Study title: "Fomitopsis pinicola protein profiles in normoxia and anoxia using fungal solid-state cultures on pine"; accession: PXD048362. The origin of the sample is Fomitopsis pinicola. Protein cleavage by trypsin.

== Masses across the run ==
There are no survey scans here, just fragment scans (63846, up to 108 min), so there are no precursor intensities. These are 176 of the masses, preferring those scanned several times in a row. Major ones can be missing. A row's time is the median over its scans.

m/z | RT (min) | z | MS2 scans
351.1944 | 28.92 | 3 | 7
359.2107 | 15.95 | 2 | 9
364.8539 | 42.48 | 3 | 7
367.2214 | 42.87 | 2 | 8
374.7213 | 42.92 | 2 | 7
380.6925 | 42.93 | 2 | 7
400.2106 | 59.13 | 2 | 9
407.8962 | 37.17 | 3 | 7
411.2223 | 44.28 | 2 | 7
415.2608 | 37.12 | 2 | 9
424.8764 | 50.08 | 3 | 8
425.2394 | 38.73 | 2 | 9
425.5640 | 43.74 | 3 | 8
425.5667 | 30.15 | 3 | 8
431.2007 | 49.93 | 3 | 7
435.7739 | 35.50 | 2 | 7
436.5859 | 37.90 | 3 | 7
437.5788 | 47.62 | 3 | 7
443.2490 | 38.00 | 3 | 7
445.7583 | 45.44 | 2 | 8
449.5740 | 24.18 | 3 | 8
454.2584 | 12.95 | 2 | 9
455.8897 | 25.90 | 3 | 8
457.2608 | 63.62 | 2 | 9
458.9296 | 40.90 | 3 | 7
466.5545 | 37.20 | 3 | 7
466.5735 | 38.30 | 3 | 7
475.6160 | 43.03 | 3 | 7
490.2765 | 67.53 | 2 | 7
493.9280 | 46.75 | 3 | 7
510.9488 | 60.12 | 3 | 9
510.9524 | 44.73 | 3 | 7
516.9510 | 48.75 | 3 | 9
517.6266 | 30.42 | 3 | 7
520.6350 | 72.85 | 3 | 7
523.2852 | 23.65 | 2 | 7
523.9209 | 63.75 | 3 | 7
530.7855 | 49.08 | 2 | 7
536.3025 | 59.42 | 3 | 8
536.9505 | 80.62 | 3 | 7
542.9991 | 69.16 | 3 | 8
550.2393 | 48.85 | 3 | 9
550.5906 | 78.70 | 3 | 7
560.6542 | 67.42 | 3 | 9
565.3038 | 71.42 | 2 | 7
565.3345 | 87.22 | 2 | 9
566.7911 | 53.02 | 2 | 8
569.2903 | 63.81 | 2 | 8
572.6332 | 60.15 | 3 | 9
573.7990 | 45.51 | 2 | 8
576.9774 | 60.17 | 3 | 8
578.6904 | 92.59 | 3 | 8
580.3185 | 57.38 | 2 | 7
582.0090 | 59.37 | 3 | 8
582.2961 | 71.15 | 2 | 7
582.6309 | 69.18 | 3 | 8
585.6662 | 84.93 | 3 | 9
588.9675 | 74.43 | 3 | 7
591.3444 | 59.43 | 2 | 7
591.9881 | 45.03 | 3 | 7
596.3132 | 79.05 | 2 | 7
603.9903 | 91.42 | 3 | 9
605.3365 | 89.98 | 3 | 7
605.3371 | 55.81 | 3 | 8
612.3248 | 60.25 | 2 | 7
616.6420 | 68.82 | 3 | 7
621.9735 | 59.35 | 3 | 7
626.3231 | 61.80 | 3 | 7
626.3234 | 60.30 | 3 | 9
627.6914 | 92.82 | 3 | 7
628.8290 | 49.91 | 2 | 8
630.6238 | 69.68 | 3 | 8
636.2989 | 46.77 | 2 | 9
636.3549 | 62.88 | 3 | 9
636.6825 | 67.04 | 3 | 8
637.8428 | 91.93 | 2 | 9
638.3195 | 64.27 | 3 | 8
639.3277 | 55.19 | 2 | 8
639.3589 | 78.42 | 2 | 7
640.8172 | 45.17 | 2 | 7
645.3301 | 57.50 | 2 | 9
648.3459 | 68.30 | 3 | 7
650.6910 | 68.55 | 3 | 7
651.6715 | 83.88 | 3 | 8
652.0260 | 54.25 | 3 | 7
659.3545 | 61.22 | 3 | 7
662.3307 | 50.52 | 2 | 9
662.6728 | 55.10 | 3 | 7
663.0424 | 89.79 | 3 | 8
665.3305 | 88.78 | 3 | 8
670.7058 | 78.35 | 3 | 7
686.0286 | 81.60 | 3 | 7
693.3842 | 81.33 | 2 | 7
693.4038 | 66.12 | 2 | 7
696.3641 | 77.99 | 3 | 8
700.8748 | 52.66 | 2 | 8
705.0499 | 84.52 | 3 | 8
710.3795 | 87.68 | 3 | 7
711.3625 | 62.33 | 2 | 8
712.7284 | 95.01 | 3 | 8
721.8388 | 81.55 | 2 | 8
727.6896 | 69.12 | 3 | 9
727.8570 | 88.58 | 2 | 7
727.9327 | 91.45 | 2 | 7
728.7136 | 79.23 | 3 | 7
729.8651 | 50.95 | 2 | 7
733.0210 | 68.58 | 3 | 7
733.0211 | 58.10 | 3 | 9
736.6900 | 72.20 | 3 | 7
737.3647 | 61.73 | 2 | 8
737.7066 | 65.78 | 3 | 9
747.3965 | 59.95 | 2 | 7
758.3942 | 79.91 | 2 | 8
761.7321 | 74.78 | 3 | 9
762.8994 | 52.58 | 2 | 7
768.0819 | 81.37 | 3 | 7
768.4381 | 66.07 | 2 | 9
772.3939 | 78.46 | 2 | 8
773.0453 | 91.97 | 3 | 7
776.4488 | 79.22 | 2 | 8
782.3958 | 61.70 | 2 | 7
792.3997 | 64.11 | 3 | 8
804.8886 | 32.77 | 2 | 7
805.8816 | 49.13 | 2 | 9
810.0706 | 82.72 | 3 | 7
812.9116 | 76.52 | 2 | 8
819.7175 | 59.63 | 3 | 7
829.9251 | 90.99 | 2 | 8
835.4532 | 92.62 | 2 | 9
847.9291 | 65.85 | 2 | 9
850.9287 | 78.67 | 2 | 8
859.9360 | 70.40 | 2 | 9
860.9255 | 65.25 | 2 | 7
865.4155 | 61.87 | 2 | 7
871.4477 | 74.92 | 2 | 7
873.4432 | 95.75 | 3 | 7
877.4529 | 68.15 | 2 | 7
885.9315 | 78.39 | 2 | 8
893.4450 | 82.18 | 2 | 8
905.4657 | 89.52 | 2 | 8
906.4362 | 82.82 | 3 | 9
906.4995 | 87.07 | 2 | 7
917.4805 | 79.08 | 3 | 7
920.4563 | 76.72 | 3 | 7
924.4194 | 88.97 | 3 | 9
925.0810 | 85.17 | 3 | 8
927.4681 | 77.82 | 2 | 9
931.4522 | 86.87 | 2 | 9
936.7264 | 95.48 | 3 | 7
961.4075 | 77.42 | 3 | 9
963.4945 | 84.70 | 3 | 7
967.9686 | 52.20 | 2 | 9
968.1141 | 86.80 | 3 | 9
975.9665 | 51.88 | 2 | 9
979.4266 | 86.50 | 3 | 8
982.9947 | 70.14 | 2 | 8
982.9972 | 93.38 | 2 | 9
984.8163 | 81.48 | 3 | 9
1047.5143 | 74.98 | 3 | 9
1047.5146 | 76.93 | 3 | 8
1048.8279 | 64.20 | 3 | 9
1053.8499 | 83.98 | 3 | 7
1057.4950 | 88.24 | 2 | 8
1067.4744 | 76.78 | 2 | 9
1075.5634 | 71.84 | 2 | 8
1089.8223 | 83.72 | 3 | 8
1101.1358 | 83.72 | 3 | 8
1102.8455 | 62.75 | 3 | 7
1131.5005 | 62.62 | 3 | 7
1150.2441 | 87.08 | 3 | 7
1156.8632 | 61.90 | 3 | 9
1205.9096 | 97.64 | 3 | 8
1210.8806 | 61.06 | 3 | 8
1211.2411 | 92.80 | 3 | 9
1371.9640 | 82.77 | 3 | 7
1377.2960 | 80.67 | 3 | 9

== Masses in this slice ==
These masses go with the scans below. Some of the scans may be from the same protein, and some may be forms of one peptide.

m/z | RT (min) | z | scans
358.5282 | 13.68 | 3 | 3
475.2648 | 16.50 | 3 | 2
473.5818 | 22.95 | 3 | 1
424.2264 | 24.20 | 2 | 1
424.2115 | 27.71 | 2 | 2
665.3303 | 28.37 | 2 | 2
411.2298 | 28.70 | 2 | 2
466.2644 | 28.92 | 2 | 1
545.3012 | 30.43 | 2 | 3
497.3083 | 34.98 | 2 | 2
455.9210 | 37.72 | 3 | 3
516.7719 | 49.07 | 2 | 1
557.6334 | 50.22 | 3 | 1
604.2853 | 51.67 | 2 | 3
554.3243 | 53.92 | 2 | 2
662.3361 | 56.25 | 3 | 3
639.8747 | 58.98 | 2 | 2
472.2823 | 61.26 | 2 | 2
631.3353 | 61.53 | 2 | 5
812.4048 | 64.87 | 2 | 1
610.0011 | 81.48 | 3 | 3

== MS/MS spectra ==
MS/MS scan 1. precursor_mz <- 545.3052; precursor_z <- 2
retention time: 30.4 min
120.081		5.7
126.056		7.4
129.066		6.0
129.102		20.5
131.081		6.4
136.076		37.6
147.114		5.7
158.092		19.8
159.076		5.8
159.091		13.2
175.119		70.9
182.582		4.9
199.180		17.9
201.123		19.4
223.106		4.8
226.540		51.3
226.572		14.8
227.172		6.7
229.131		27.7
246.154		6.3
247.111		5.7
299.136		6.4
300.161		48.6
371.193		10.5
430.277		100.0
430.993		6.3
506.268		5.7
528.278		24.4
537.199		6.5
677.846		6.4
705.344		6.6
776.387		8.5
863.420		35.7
Likeliest peptide: unassigned

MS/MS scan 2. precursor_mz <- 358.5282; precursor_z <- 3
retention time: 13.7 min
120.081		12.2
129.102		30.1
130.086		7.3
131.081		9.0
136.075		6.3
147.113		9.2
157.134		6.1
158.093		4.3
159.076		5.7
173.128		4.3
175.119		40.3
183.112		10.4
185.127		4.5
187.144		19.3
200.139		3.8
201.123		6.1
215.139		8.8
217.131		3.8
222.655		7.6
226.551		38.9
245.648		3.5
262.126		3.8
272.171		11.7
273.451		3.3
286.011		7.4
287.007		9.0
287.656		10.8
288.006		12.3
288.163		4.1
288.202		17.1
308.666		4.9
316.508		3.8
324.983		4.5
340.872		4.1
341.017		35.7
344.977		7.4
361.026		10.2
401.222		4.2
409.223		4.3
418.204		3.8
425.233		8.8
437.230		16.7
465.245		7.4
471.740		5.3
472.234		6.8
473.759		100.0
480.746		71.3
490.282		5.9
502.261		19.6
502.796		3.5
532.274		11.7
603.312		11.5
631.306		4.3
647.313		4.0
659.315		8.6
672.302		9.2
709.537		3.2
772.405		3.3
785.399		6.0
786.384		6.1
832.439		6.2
Likeliest peptide: ISALDRNER
Confidence: 85%
Other candidates: something unlisted - 15%
Protein: NADP-dependent oxidoreductase domain-containing protein (FOMPIDRAFT_155282, S8FQX2, Fomitopsis schrenkii)
Interpreted peaks: y1 +R at 175.12; y3 +NE at 418.20; y4^2+ +R at 287.66; y7^2+ +ALD at 437.23; y8^2+ +S at 480.75; b2 +IS at 201.12; y1-NH3 at 158.09; y5-NH3 at 672.30; y8-H2O^2+ at 471.74; y8-NH3^2+ at 472.23; b2-H2O at 183.11; a2 at 173.13

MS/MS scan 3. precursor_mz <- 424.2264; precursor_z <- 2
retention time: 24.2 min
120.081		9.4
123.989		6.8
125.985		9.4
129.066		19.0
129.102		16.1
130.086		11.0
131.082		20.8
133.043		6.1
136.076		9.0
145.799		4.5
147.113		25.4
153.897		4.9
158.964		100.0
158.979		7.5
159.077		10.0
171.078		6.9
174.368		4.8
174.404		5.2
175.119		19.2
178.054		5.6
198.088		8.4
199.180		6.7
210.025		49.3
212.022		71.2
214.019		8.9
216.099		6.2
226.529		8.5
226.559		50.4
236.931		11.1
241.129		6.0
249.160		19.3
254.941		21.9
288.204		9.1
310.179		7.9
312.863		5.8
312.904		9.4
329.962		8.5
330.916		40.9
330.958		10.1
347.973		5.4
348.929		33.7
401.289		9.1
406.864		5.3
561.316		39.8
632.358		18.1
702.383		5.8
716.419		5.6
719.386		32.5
Likeliest peptide: GASAC(cam)LLR
Confidence: 99%
Protein: Mitochondrial aspartate-glutamate transporter AGC1 (FOMPIDRAFT_1022455, S8FQH4, Fomitopsis schrenkii)
Interpreted peaks: y1 +R at 175.12; y2 +L at 288.20; y3 +L at 401.29; y4 +C(cam) at 561.32; y5 +A at 632.36; y6 +S at 719.39; b2 +GA at 129.07; b3 +S at 216.10; b3-H2O at 198.09; imm C(cam) at 133.04

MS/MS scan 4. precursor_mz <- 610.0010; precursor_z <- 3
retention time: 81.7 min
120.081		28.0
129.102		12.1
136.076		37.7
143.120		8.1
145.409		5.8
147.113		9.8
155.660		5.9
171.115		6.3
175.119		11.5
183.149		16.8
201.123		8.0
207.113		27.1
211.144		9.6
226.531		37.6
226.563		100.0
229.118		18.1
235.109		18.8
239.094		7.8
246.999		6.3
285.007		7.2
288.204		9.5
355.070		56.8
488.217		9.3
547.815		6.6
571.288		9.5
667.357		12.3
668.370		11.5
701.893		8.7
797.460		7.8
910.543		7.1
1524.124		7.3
Likeliest peptide: unassigned

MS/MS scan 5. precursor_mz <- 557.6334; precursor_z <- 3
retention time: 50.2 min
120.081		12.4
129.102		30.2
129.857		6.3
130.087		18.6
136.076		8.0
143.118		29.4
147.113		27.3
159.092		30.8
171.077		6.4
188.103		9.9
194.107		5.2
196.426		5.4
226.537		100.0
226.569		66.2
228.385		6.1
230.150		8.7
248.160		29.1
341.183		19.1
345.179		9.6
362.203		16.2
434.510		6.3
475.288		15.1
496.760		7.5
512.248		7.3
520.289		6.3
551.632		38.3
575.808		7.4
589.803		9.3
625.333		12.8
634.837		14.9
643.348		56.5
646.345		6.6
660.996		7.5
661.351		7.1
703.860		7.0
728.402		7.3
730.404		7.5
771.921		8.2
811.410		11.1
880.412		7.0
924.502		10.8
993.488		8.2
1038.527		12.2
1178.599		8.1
Likeliest peptide: QSGIPREELWINTK
Confidence: 99%
Protein: NADP-dependent oxidoreductase domain-containing protein (FOMPIDRAFT_155282, S8FQX2, Fomitopsis schrenkii)
Interpreted peaks: y1 +K at 147.11; y2 +T at 248.16; y3 +N at 362.20; y4 +I at 475.29; y10^2+ at 643.35; y12^2+ +GI at 728.40; y13^2+ +S at 771.92; y1-H2O at 129.10; y1-NH3 at 130.09; y2-H2O at 230.15; y3-NH3 at 345.18; y10-NH3^2+ at 634.84; b8-NH3 at 880.41; b9-H2O^2+ at 496.76; b10-H2O at 1178.60; b10-H2O^2+ at 589.80; b11-H2O^2+ at 646.35; b12-NH3^2+ at 703.86; a2 at 188.10; parent-H2O^3+ at 551.63; internal PREE at 512.25; internal PREEL at 625.33; internal PREELW at 811.41; imm W at 159.09

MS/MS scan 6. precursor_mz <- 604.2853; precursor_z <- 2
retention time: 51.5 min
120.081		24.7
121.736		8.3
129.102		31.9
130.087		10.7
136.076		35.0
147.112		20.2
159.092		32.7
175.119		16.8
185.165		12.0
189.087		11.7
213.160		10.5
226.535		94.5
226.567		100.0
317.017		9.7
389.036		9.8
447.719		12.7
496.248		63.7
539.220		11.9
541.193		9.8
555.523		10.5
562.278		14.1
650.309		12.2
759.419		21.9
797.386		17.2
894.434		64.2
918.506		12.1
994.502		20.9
Likeliest peptide: ESPPFSETWK
Confidence: 99%
Protein: NADP-dependent oxidoreductase domain-containing protein (FOMPIDRAFT_155282, S8FQX2, Fomitopsis schrenkii)
Interpreted peaks: y1 +K at 147.11; y5 at 650.31; y6 +F at 797.39; y7 +P at 894.43; y7^2+ at 447.72; y8^2+ +P at 496.25; y1-H2O at 129.10; y1-NH3 at 130.09; a2 at 189.09; imm F at 120.08; imm W at 159.09

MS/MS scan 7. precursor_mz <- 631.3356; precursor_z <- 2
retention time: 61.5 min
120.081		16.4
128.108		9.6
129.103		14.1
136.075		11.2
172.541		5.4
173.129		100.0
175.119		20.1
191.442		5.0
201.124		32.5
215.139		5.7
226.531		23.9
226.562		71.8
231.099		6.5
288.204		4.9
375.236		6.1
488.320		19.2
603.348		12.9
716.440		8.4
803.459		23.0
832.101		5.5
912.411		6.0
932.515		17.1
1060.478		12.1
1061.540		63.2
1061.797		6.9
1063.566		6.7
Likeliest peptide: TVEESLDLSLR
Confidence: 99%
Protein: NADP-dependent oxidoreductase domain-containing protein (FOMPIDRAFT_155282, S8FQX2, Fomitopsis schrenkii)
Interpreted peaks: y1 +R at 175.12; y2 +L at 288.20; y3 +S at 375.24; y4 +L at 488.32; y5 +D at 603.35; y6 +L at 716.44; y7 +S at 803.46; y8 +E at 932.52; y9 +E at 1061.54; b2 +TV at 201.12; a2 at 173.13

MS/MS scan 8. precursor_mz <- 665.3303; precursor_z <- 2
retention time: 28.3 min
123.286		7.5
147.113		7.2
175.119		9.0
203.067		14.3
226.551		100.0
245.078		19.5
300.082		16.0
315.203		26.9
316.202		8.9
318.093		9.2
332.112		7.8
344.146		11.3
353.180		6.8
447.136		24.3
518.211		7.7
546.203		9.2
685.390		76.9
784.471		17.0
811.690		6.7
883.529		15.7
Likeliest peptide: DSDEVVPATTPAK
Confidence: 99%
Protein: Mitochondrial aspartate-glutamate transporter AGC1 (FOMPIDRAFT_1022455, S8FQH4, Fomitopsis schrenkii)
Interpreted peaks: y1 +K at 147.11; y3 +PA at 315.20; y7 at 685.39; y9 +VV at 883.53; b2 +DS at 203.07; b3 +D at 318.09; b4 +E at 447.14; b5 +V at 546.20; b3-H2O at 300.08; a5 at 518.21; internal DE at 245.08; internal DEV at 344.15

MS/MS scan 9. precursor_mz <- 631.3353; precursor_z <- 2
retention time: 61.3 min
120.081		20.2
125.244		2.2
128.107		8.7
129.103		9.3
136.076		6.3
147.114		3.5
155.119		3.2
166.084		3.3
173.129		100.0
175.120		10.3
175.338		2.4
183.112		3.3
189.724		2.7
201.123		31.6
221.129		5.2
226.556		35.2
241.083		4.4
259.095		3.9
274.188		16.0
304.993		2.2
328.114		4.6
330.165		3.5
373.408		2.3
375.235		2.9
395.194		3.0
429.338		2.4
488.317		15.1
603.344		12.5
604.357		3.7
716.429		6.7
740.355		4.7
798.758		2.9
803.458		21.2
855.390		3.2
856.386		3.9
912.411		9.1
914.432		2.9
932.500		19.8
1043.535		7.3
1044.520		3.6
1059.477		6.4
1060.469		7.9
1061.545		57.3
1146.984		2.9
Same precursor as scan 7 and at about the same time. The peaks in common include scan 7's y1, y3, y4, y5, y6, y7, y8 and y9.
Likeliest peptide: TVEESLDLSLR
Confidence: 99%
Protein: NADP-dependent oxidoreductase domain-containing protein (FOMPIDRAFT_155282, S8FQX2, Fomitopsis schrenkii)
Interpreted peaks: y1 +R at 175.12; y3 +SL at 375.24; y4 +L at 488.32; y5 +D at 603.34; y6 +L at 716.43; y7 +S at 803.46; y8 +E at 932.50; y9 +E at 1061.55; b2 +TV at 201.12; b3 +E at 330.17; y9-H2O at 1043.54; y9-NH3 at 1044.52; b2-H2O at 183.11; a2 at 173.13

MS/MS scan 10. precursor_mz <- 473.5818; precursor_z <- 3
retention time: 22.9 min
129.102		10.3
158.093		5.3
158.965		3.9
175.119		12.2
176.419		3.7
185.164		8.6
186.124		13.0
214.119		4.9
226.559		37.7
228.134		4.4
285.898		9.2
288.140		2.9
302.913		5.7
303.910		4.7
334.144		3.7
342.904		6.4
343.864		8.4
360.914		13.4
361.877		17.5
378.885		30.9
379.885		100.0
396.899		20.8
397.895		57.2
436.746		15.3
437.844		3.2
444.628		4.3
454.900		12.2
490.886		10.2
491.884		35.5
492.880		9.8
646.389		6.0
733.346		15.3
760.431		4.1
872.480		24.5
Likeliest peptide: NVM(ox)SVPETELKR
Confidence: 90%
Protein: Mitochondrial aspartate-glutamate transporter AGC1 (FOMPIDRAFT_1022455, S8FQH4, Fomitopsis schrenkii)
Interpreted peaks: y1 +R at 175.12; y5 at 646.39; y7 +PE at 872.48; y7^2+ at 436.75; b2 +NV at 214.12; y1-NH3 at 158.09; a2 at 186.12

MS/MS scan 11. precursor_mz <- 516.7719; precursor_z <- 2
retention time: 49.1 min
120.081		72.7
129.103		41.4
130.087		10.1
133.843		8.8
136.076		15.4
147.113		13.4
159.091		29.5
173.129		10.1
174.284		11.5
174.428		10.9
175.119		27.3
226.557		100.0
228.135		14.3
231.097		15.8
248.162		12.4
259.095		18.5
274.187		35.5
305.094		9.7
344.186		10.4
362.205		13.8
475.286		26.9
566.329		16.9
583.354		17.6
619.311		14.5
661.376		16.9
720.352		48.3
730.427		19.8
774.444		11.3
Relative to scan 5, the neutral mass is about 638.35 Da lighter. Recurring here: that scan's y1, y2, y3 and y4.
Likeliest peptide: EELWINTK
Confidence: 99%
Protein: NADP-dependent oxidoreductase domain-containing protein (FOMPIDRAFT_155282, S8FQX2, Fomitopsis schrenkii)
Interpreted peaks: y1 +K at 147.11; y2 +T at 248.16; y3 +N at 362.21; y4 +I at 475.29; y5 +W at 661.38; y6 +L at 774.44; b2 +EE at 259.10; y1-H2O at 129.10; y1-NH3 at 130.09; a2 at 231.10; a3 at 344.19; imm W at 159.09

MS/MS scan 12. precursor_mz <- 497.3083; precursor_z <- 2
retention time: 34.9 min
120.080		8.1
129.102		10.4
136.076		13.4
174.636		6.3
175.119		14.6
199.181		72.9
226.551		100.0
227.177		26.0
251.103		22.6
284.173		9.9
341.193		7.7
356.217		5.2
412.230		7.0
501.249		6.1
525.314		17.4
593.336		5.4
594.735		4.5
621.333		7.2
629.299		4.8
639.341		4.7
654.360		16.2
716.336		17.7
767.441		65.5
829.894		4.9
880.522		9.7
Likeliest peptide: IILEIAGHK
Confidence: 99%
Protein: Mitochondrial aspartate-glutamate transporter AGC1 (FOMPIDRAFT_1022455, S8FQH4, Fomitopsis schrenkii)
Interpreted peaks: y2 +HK at 284.17; y3 +G at 341.19; y4 +A at 412.23; y5 +I at 525.31; y6 +E at 654.36; y7 +L at 767.44; y8 +I at 880.52; b2 +II at 227.18; y1-H2O at 129.10; a2 at 199.18; internal ILE at 356.22

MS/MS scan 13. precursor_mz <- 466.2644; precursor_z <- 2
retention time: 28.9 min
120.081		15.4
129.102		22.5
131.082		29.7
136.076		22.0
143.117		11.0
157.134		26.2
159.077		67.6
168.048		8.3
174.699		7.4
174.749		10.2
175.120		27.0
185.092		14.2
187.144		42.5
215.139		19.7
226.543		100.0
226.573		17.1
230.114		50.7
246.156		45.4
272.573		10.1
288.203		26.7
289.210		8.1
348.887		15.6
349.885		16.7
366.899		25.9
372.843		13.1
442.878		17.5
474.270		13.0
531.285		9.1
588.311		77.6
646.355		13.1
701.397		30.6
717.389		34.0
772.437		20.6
Likeliest peptide: TLAQLTER
Confidence: 40%
Other candidates: TLATADLAR - 20%; something unlisted - 40%
The evidence is split between these peptides.
Interpreted peaks for the first candidate: y1 +R at 175.12; y5 at 646.36; y6 +A at 717.39; b2 +TL at 215.14; a2 at 187.14
Probably co-isolated: SAALGGLDAR (2+, m/z 465.75): b2 at 159.08; b3 at 230.11; y2 at 246.16; y4 at 474.27; y5 at 531.29; y6 at 588.31; y7 at 701.40

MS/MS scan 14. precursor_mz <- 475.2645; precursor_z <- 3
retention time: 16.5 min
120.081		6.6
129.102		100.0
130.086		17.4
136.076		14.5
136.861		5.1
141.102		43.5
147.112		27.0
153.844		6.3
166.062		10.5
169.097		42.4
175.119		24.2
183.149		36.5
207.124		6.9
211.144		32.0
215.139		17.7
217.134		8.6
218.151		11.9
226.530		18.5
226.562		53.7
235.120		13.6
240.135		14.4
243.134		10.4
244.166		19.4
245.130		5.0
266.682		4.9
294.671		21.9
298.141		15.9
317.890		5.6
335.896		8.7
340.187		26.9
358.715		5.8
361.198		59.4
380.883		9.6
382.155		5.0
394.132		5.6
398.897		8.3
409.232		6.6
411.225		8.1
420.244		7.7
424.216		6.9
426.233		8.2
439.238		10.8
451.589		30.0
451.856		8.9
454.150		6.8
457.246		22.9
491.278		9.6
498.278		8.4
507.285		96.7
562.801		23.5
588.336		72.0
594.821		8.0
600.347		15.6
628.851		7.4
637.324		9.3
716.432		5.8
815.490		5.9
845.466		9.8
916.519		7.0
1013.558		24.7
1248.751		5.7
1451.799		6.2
Likeliest peptide: APLEPAEKPATTAK
Confidence: 99%
Protein: Mitochondrial aspartate-glutamate transporter AGC1 (FOMPIDRAFT_1022455, S8FQH4, Fomitopsis schrenkii)
Interpreted peaks: y1 +K at 147.11; y2 +A at 218.15; y4 +TT at 420.24; y5 +A at 491.28; y6 +P at 588.34; y6^2+ at 294.67; y7 +K at 716.43; y7^2+ at 358.72; y8 +E at 845.47; y9 +A at 916.52; y10 +P at 1013.56; y10^2+ at 507.29; b2 +AP at 169.10; b4 +LE at 411.23; y1-H2O at 129.10; y1-NH3 at 130.09; y10-H2O^2+ at 498.28; y11-H2O^2+ at 562.80; b12-H2O^2+ at 594.82; a2 at 141.10; internal EPA at 298.14; internal PLE at 340.19; internal PAEK at 426.23

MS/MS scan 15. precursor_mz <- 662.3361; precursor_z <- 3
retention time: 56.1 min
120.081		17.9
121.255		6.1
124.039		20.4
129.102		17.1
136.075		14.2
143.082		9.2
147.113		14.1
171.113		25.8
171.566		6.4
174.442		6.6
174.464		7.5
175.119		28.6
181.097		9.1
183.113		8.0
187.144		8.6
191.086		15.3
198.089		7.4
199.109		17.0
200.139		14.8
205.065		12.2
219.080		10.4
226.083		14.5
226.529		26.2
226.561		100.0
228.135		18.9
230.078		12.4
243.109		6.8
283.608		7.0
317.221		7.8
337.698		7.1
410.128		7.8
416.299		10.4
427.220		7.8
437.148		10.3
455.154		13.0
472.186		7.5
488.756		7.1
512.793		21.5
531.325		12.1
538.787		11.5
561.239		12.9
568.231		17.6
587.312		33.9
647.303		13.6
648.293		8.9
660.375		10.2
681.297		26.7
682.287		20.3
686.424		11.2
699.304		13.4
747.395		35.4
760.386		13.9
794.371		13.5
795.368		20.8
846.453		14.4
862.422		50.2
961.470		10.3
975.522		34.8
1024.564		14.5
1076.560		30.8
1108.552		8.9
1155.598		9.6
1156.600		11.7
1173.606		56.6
Likeliest peptide: QNDNLNLPTLDSEDIKR
Confidence: 99%
Protein: NADP-dependent oxidoreductase domain-containing protein (FOMPIDRAFT_155282, S8FQX2, Fomitopsis schrenkii)
Interpreted peaks: y1 +R at 175.12; y3 +IK at 416.30; y4 +D at 531.33; y5 +E at 660.38; y6 +S at 747.40; y7 +D at 862.42; y8 +L at 975.52; y9 +T at 1076.56; y9^2+ at 538.79; y10 +P at 1173.61; y10^2+ at 587.31; b2 +QN at 243.11; b4 +DN at 472.19; b6 +LN at 699.30; y3-NH3^2+ at 200.14; y10-H2O at 1155.60; y10-NH3 at 1156.60; b2-NH3 at 226.08; b4-NH3 at 455.15; b5-NH3 at 568.23; b6-H2O at 681.30; b6-NH3 at 682.29; b7-H2O at 794.37; b7-NH3 at 795.37; internal PT-CO at 171.11; internal PT-H2O at 181.10; internal PT at 199.11; internal NL at 228.14; internal ND at 230.08; internal PTLD at 427.22

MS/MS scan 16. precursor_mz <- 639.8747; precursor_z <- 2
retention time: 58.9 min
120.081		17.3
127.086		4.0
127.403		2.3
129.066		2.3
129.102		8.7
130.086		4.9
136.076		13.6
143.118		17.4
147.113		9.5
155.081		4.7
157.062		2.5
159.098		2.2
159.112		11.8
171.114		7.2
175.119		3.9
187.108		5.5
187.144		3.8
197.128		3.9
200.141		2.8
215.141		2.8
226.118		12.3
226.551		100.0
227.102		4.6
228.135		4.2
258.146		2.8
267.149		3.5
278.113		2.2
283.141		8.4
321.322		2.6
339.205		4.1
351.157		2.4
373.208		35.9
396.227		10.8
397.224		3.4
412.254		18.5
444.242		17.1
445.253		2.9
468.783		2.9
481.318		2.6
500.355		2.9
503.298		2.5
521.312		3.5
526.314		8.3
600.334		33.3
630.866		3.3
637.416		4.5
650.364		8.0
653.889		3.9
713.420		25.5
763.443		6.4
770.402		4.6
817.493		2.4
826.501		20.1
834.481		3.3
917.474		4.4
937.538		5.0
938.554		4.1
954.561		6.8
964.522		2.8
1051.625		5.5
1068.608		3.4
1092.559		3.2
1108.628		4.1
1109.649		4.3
Likeliest peptide: GLGPQLIGVAPEK
Confidence: 99%
Protein: Mitochondrial aspartate-glutamate transporter AGC1 (FOMPIDRAFT_1022455, S8FQH4, Fomitopsis schrenkii)
Interpreted peaks: y1 +K at 147.11; y3 +PE at 373.21; y4 +A at 444.24; y6 +GV at 600.33; y7 +I at 713.42; y8 +L at 826.50; y9 +Q at 954.56; y10 +P at 1051.63; y10^2+ at 526.31; y11 +G at 1108.63; b2 +GL at 171.11; b3 +G at 228.14; y1-H2O at 129.10; y1-NH3 at 130.09; y2-H2O at 258.15; y9-NH3 at 937.54; y9-H2O^2+ at 468.78; b9-H2O at 817.49; a2 at 143.12; a3 at 200.14; parent-H2O^2+ at 630.87; internal GPQ at 283.14; internal PQL at 339.21; internal LGPQ at 396.23; internal QLIG at 412.25

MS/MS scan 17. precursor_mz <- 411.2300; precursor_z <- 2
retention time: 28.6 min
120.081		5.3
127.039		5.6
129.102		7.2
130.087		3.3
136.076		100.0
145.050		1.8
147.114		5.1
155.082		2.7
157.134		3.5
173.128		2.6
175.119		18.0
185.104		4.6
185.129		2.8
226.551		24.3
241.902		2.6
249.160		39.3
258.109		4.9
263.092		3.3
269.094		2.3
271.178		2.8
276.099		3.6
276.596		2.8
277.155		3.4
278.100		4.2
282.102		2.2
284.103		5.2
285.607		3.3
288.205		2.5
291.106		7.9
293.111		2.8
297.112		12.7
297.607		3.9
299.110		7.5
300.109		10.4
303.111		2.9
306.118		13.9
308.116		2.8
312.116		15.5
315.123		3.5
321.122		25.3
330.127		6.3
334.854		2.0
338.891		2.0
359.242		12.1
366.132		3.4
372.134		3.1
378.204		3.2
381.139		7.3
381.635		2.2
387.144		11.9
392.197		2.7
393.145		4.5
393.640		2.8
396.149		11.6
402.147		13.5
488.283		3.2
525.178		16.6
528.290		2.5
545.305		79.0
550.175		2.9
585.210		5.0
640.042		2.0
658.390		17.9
Likeliest peptide: YLGEAIR
Confidence: 99%
Protein: NADP-dependent oxidoreductase domain-containing protein (FOMPIDRAFT_155282, S8FQX2, Fomitopsis schrenkii)
Interpreted peaks: y1 +R at 175.12; y2 +I at 288.21; y3 +A at 359.24; y4 +E at 488.28; y5 +G at 545.31; y6 +L at 658.39; b2 +YL at 277.16; y2-NH3 at 271.18; a2 at 249.16; internal AI-CO at 157.13; internal AI at 185.13; internal GEA at 258.11; imm Y at 136.08

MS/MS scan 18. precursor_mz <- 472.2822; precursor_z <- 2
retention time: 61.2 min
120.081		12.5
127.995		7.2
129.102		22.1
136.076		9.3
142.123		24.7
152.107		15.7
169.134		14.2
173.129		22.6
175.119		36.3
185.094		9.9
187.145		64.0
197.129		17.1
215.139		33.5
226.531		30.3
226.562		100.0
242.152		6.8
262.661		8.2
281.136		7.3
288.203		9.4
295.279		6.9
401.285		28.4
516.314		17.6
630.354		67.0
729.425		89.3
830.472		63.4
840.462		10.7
Likeliest peptide: LTVNDLIR
Confidence: 99%
Protein: Mitochondrial aspartate-glutamate transporter AGC1 (FOMPIDRAFT_1022455, S8FQH4, Fomitopsis schrenkii)
Interpreted peaks: y1 +R at 175.12; y2 +I at 288.20; y3 +L at 401.29; y4 +D at 516.31; y5 +N at 630.35; y6 +V at 729.43; y7 +T at 830.47; b2 +LT at 215.14; b2-H2O at 197.13; a2 at 187.15

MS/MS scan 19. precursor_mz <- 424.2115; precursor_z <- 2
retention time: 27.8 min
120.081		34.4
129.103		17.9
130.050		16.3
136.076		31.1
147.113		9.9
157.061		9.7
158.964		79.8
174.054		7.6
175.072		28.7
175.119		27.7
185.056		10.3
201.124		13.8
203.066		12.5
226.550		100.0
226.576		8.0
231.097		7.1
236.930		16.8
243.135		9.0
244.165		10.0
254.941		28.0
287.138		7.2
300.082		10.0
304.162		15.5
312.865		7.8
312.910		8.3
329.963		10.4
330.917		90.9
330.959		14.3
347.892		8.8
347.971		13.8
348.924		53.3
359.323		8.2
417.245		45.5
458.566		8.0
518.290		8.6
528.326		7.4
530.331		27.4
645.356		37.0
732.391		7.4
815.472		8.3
Likeliest peptide: DSDILER
Confidence: 99%
Protein: Mitochondrial aspartate-glutamate transporter AGC1 (FOMPIDRAFT_1022455, S8FQH4, Fomitopsis schrenkii)
Interpreted peaks: y1 +R at 175.12; y2 +E at 304.16; y3 +L at 417.25; y4 +I at 530.33; y5 +D at 645.36; y6 +S at 732.39; b2 +DS at 203.07; y2-NH3 at 287.14; b2-H2O at 185.06; b3-H2O at 300.08; a2 at 175.07

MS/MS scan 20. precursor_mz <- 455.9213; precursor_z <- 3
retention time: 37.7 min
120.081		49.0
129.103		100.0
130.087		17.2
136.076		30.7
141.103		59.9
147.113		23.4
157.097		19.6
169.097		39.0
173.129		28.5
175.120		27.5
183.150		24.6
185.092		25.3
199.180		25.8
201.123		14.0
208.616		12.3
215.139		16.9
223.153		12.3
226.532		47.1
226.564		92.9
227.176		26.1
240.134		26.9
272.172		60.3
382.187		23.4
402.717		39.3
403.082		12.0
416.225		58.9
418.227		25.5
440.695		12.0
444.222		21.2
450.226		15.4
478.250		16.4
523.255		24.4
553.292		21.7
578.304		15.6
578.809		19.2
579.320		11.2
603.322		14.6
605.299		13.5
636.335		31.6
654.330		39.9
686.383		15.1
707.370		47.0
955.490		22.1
Likeliest peptide: LPSLTTVTHPSGR
Confidence: 99%
Protein: Mitochondrial aspartate-glutamate transporter AGC1 (FOMPIDRAFT_1022455, S8FQH4, Fomitopsis schrenkii)
Interpreted peaks: y1 +R at 175.12; y4 +PSG at 416.23; y4^2+ at 208.62; y5 +H at 553.29; y6 +T at 654.33; y9 +TTV at 955.49; y9^2+ at 478.25; y11^2+ +SL at 578.30; y12^3+ +P at 418.23; a2 at 183.15; y11^2+ iso1 at 578.81

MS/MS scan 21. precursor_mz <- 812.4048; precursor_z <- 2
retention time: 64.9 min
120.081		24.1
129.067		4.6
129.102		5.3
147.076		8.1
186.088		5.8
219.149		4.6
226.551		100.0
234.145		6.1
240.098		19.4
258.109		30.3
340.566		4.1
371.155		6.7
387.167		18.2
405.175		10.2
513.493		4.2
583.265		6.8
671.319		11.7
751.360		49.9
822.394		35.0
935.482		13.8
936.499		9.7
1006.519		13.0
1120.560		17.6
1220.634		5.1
Likeliest peptide: EQFVNAIAPASDFSK
Confidence: 99%
Protein: Mitochondrial aspartate-glutamate transporter AGC1 (FOMPIDRAFT_1022455, S8FQH4, Fomitopsis schrenkii)
Interpreted peaks: y2 +SK at 234.15; y5 +SDF at 583.27; y7 +PA at 751.36; y8 +A at 822.39; y9 +I at 935.48; y10 +A at 1006.52; y11 +N at 1120.56; b2 +EQ at 258.11; b3 +F at 405.18; y1-H2O at 129.10; b2-H2O at 240.10; b3-H2O at 387.17; b6-H2O at 671.32; internal NA at 186.09; internal PASD at 371.16; imm F at 120.08

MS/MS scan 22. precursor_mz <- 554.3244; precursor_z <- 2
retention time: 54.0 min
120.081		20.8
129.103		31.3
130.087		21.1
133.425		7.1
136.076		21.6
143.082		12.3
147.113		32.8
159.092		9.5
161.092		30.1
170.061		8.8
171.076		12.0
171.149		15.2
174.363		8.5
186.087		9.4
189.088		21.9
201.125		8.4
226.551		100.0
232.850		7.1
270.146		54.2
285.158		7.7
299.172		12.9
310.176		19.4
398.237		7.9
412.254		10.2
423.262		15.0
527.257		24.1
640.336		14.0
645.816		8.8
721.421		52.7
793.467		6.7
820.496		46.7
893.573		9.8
Likeliest peptide: STVVGQLLYK
Confidence: 99%
Protein: Mitochondrial aspartate-glutamate transporter AGC1 (FOMPIDRAFT_1022455, S8FQH4, Fomitopsis schrenkii)
Interpreted peaks: y1 +K at 147.11; y2 +Y at 310.18; y3 +L at 423.26; y6 +GQL at 721.42; y7 +V at 820.50; b2 +ST at 189.09; y1-H2O at 129.10; y1-NH3 at 130.09; b2-H2O at 171.08; b3-H2O at 270.15; a2 at 161.09; internal GQ at 186.09; internal TV at 201.13; internal VGQ at 285.16; internal GQL at 299.17; internal VGQL at 398.24; internal GQLL at 412.25; imm Y at 136.08

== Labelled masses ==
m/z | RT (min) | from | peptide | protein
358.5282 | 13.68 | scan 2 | ISALDRNER | NADP-dependent oxidoreductase domain-containing protein (S8FQX2)
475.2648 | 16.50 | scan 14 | APLEPAEKPATTAK | Mitochondrial aspartate-glutamate transporter AGC1 (S8FQH4)
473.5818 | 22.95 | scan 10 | NVM(ox)SVPETELKR | Mitochondrial aspartate-glutamate transporter AGC1 (S8FQH4)
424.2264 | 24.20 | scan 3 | GASAC(cam)LLR | Mitochondrial aspartate-glutamate transporter AGC1 (S8FQH4)
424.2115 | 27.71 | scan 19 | DSDILER | Mitochondrial aspartate-glutamate transporter AGC1 (S8FQH4)
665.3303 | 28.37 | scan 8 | DSDEVVPATTPAK | Mitochondrial aspartate-glutamate transporter AGC1 (S8FQH4)
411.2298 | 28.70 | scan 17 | YLGEAIR | NADP-dependent oxidoreductase domain-containing protein (S8FQX2)
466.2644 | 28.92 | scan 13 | TLAQLTER (only a guess) | -
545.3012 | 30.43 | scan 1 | no label | -
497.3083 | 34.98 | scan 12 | IILEIAGHK | Mitochondrial aspartate-glutamate transporter AGC1 (S8FQH4)
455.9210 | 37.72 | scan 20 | LPSLTTVTHPSGR | Mitochondrial aspartate-glutamate transporter AGC1 (S8FQH4)
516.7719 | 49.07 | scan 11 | EELWINTK | NADP-dependent oxidoreductase domain-containing protein (S8FQX2)
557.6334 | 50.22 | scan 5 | QSGIPREELWINTK | NADP-dependent oxidoreductase domain-containing protein (S8FQX2)
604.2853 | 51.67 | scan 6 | ESPPFSETWK | NADP-dependent oxidoreductase domain-containing protein (S8FQX2)
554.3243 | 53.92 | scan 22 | STVVGQLLYK | Mitochondrial aspartate-glutamate transporter AGC1 (S8FQH4)
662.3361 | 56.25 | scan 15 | QNDNLNLPTLDSEDIKR | NADP-dependent oxidoreductase domain-containing protein (S8FQX2)
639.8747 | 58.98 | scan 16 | GLGPQLIGVAPEK | Mitochondrial aspartate-glutamate transporter AGC1 (S8FQH4)
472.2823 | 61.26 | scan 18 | LTVNDLIR | Mitochondrial aspartate-glutamate transporter AGC1 (S8FQH4)
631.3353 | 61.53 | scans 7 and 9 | TVEESLDLSLR | NADP-dependent oxidoreductase domain-containing protein (S8FQX2)
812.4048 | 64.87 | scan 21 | EQFVNAIAPASDFSK | Mitochondrial aspartate-glutamate transporter AGC1 (S8FQH4)
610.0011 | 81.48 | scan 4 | no label | -

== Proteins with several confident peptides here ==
- Scans 2, 5, 6, 7, 9, 11, 15 and 17: 7 peptides of NADP-dependent oxidoreductase domain-containing protein (FOMPIDRAFT_155282, S8FQX2, Fomitopsis schrenkii). These scans cover residues 60-80, 90-100, 148-157 and 272-297 of its 324 residues.
- Scans 3, 8, 10, 12, 14, 16, 18, 19, 20, 21 and 22: 11 peptides of Mitochondrial aspartate-glutamate transporter AGC1 (FOMPIDRAFT_1022455, S8FQH4, Fomitopsis schrenkii). These scans cover residues 16-28, 38-49, 71-85, 220-228, 237-249, 264-270, 338-351, 387-396, 417-429, 433-440 and 513-520 of its 684 residues.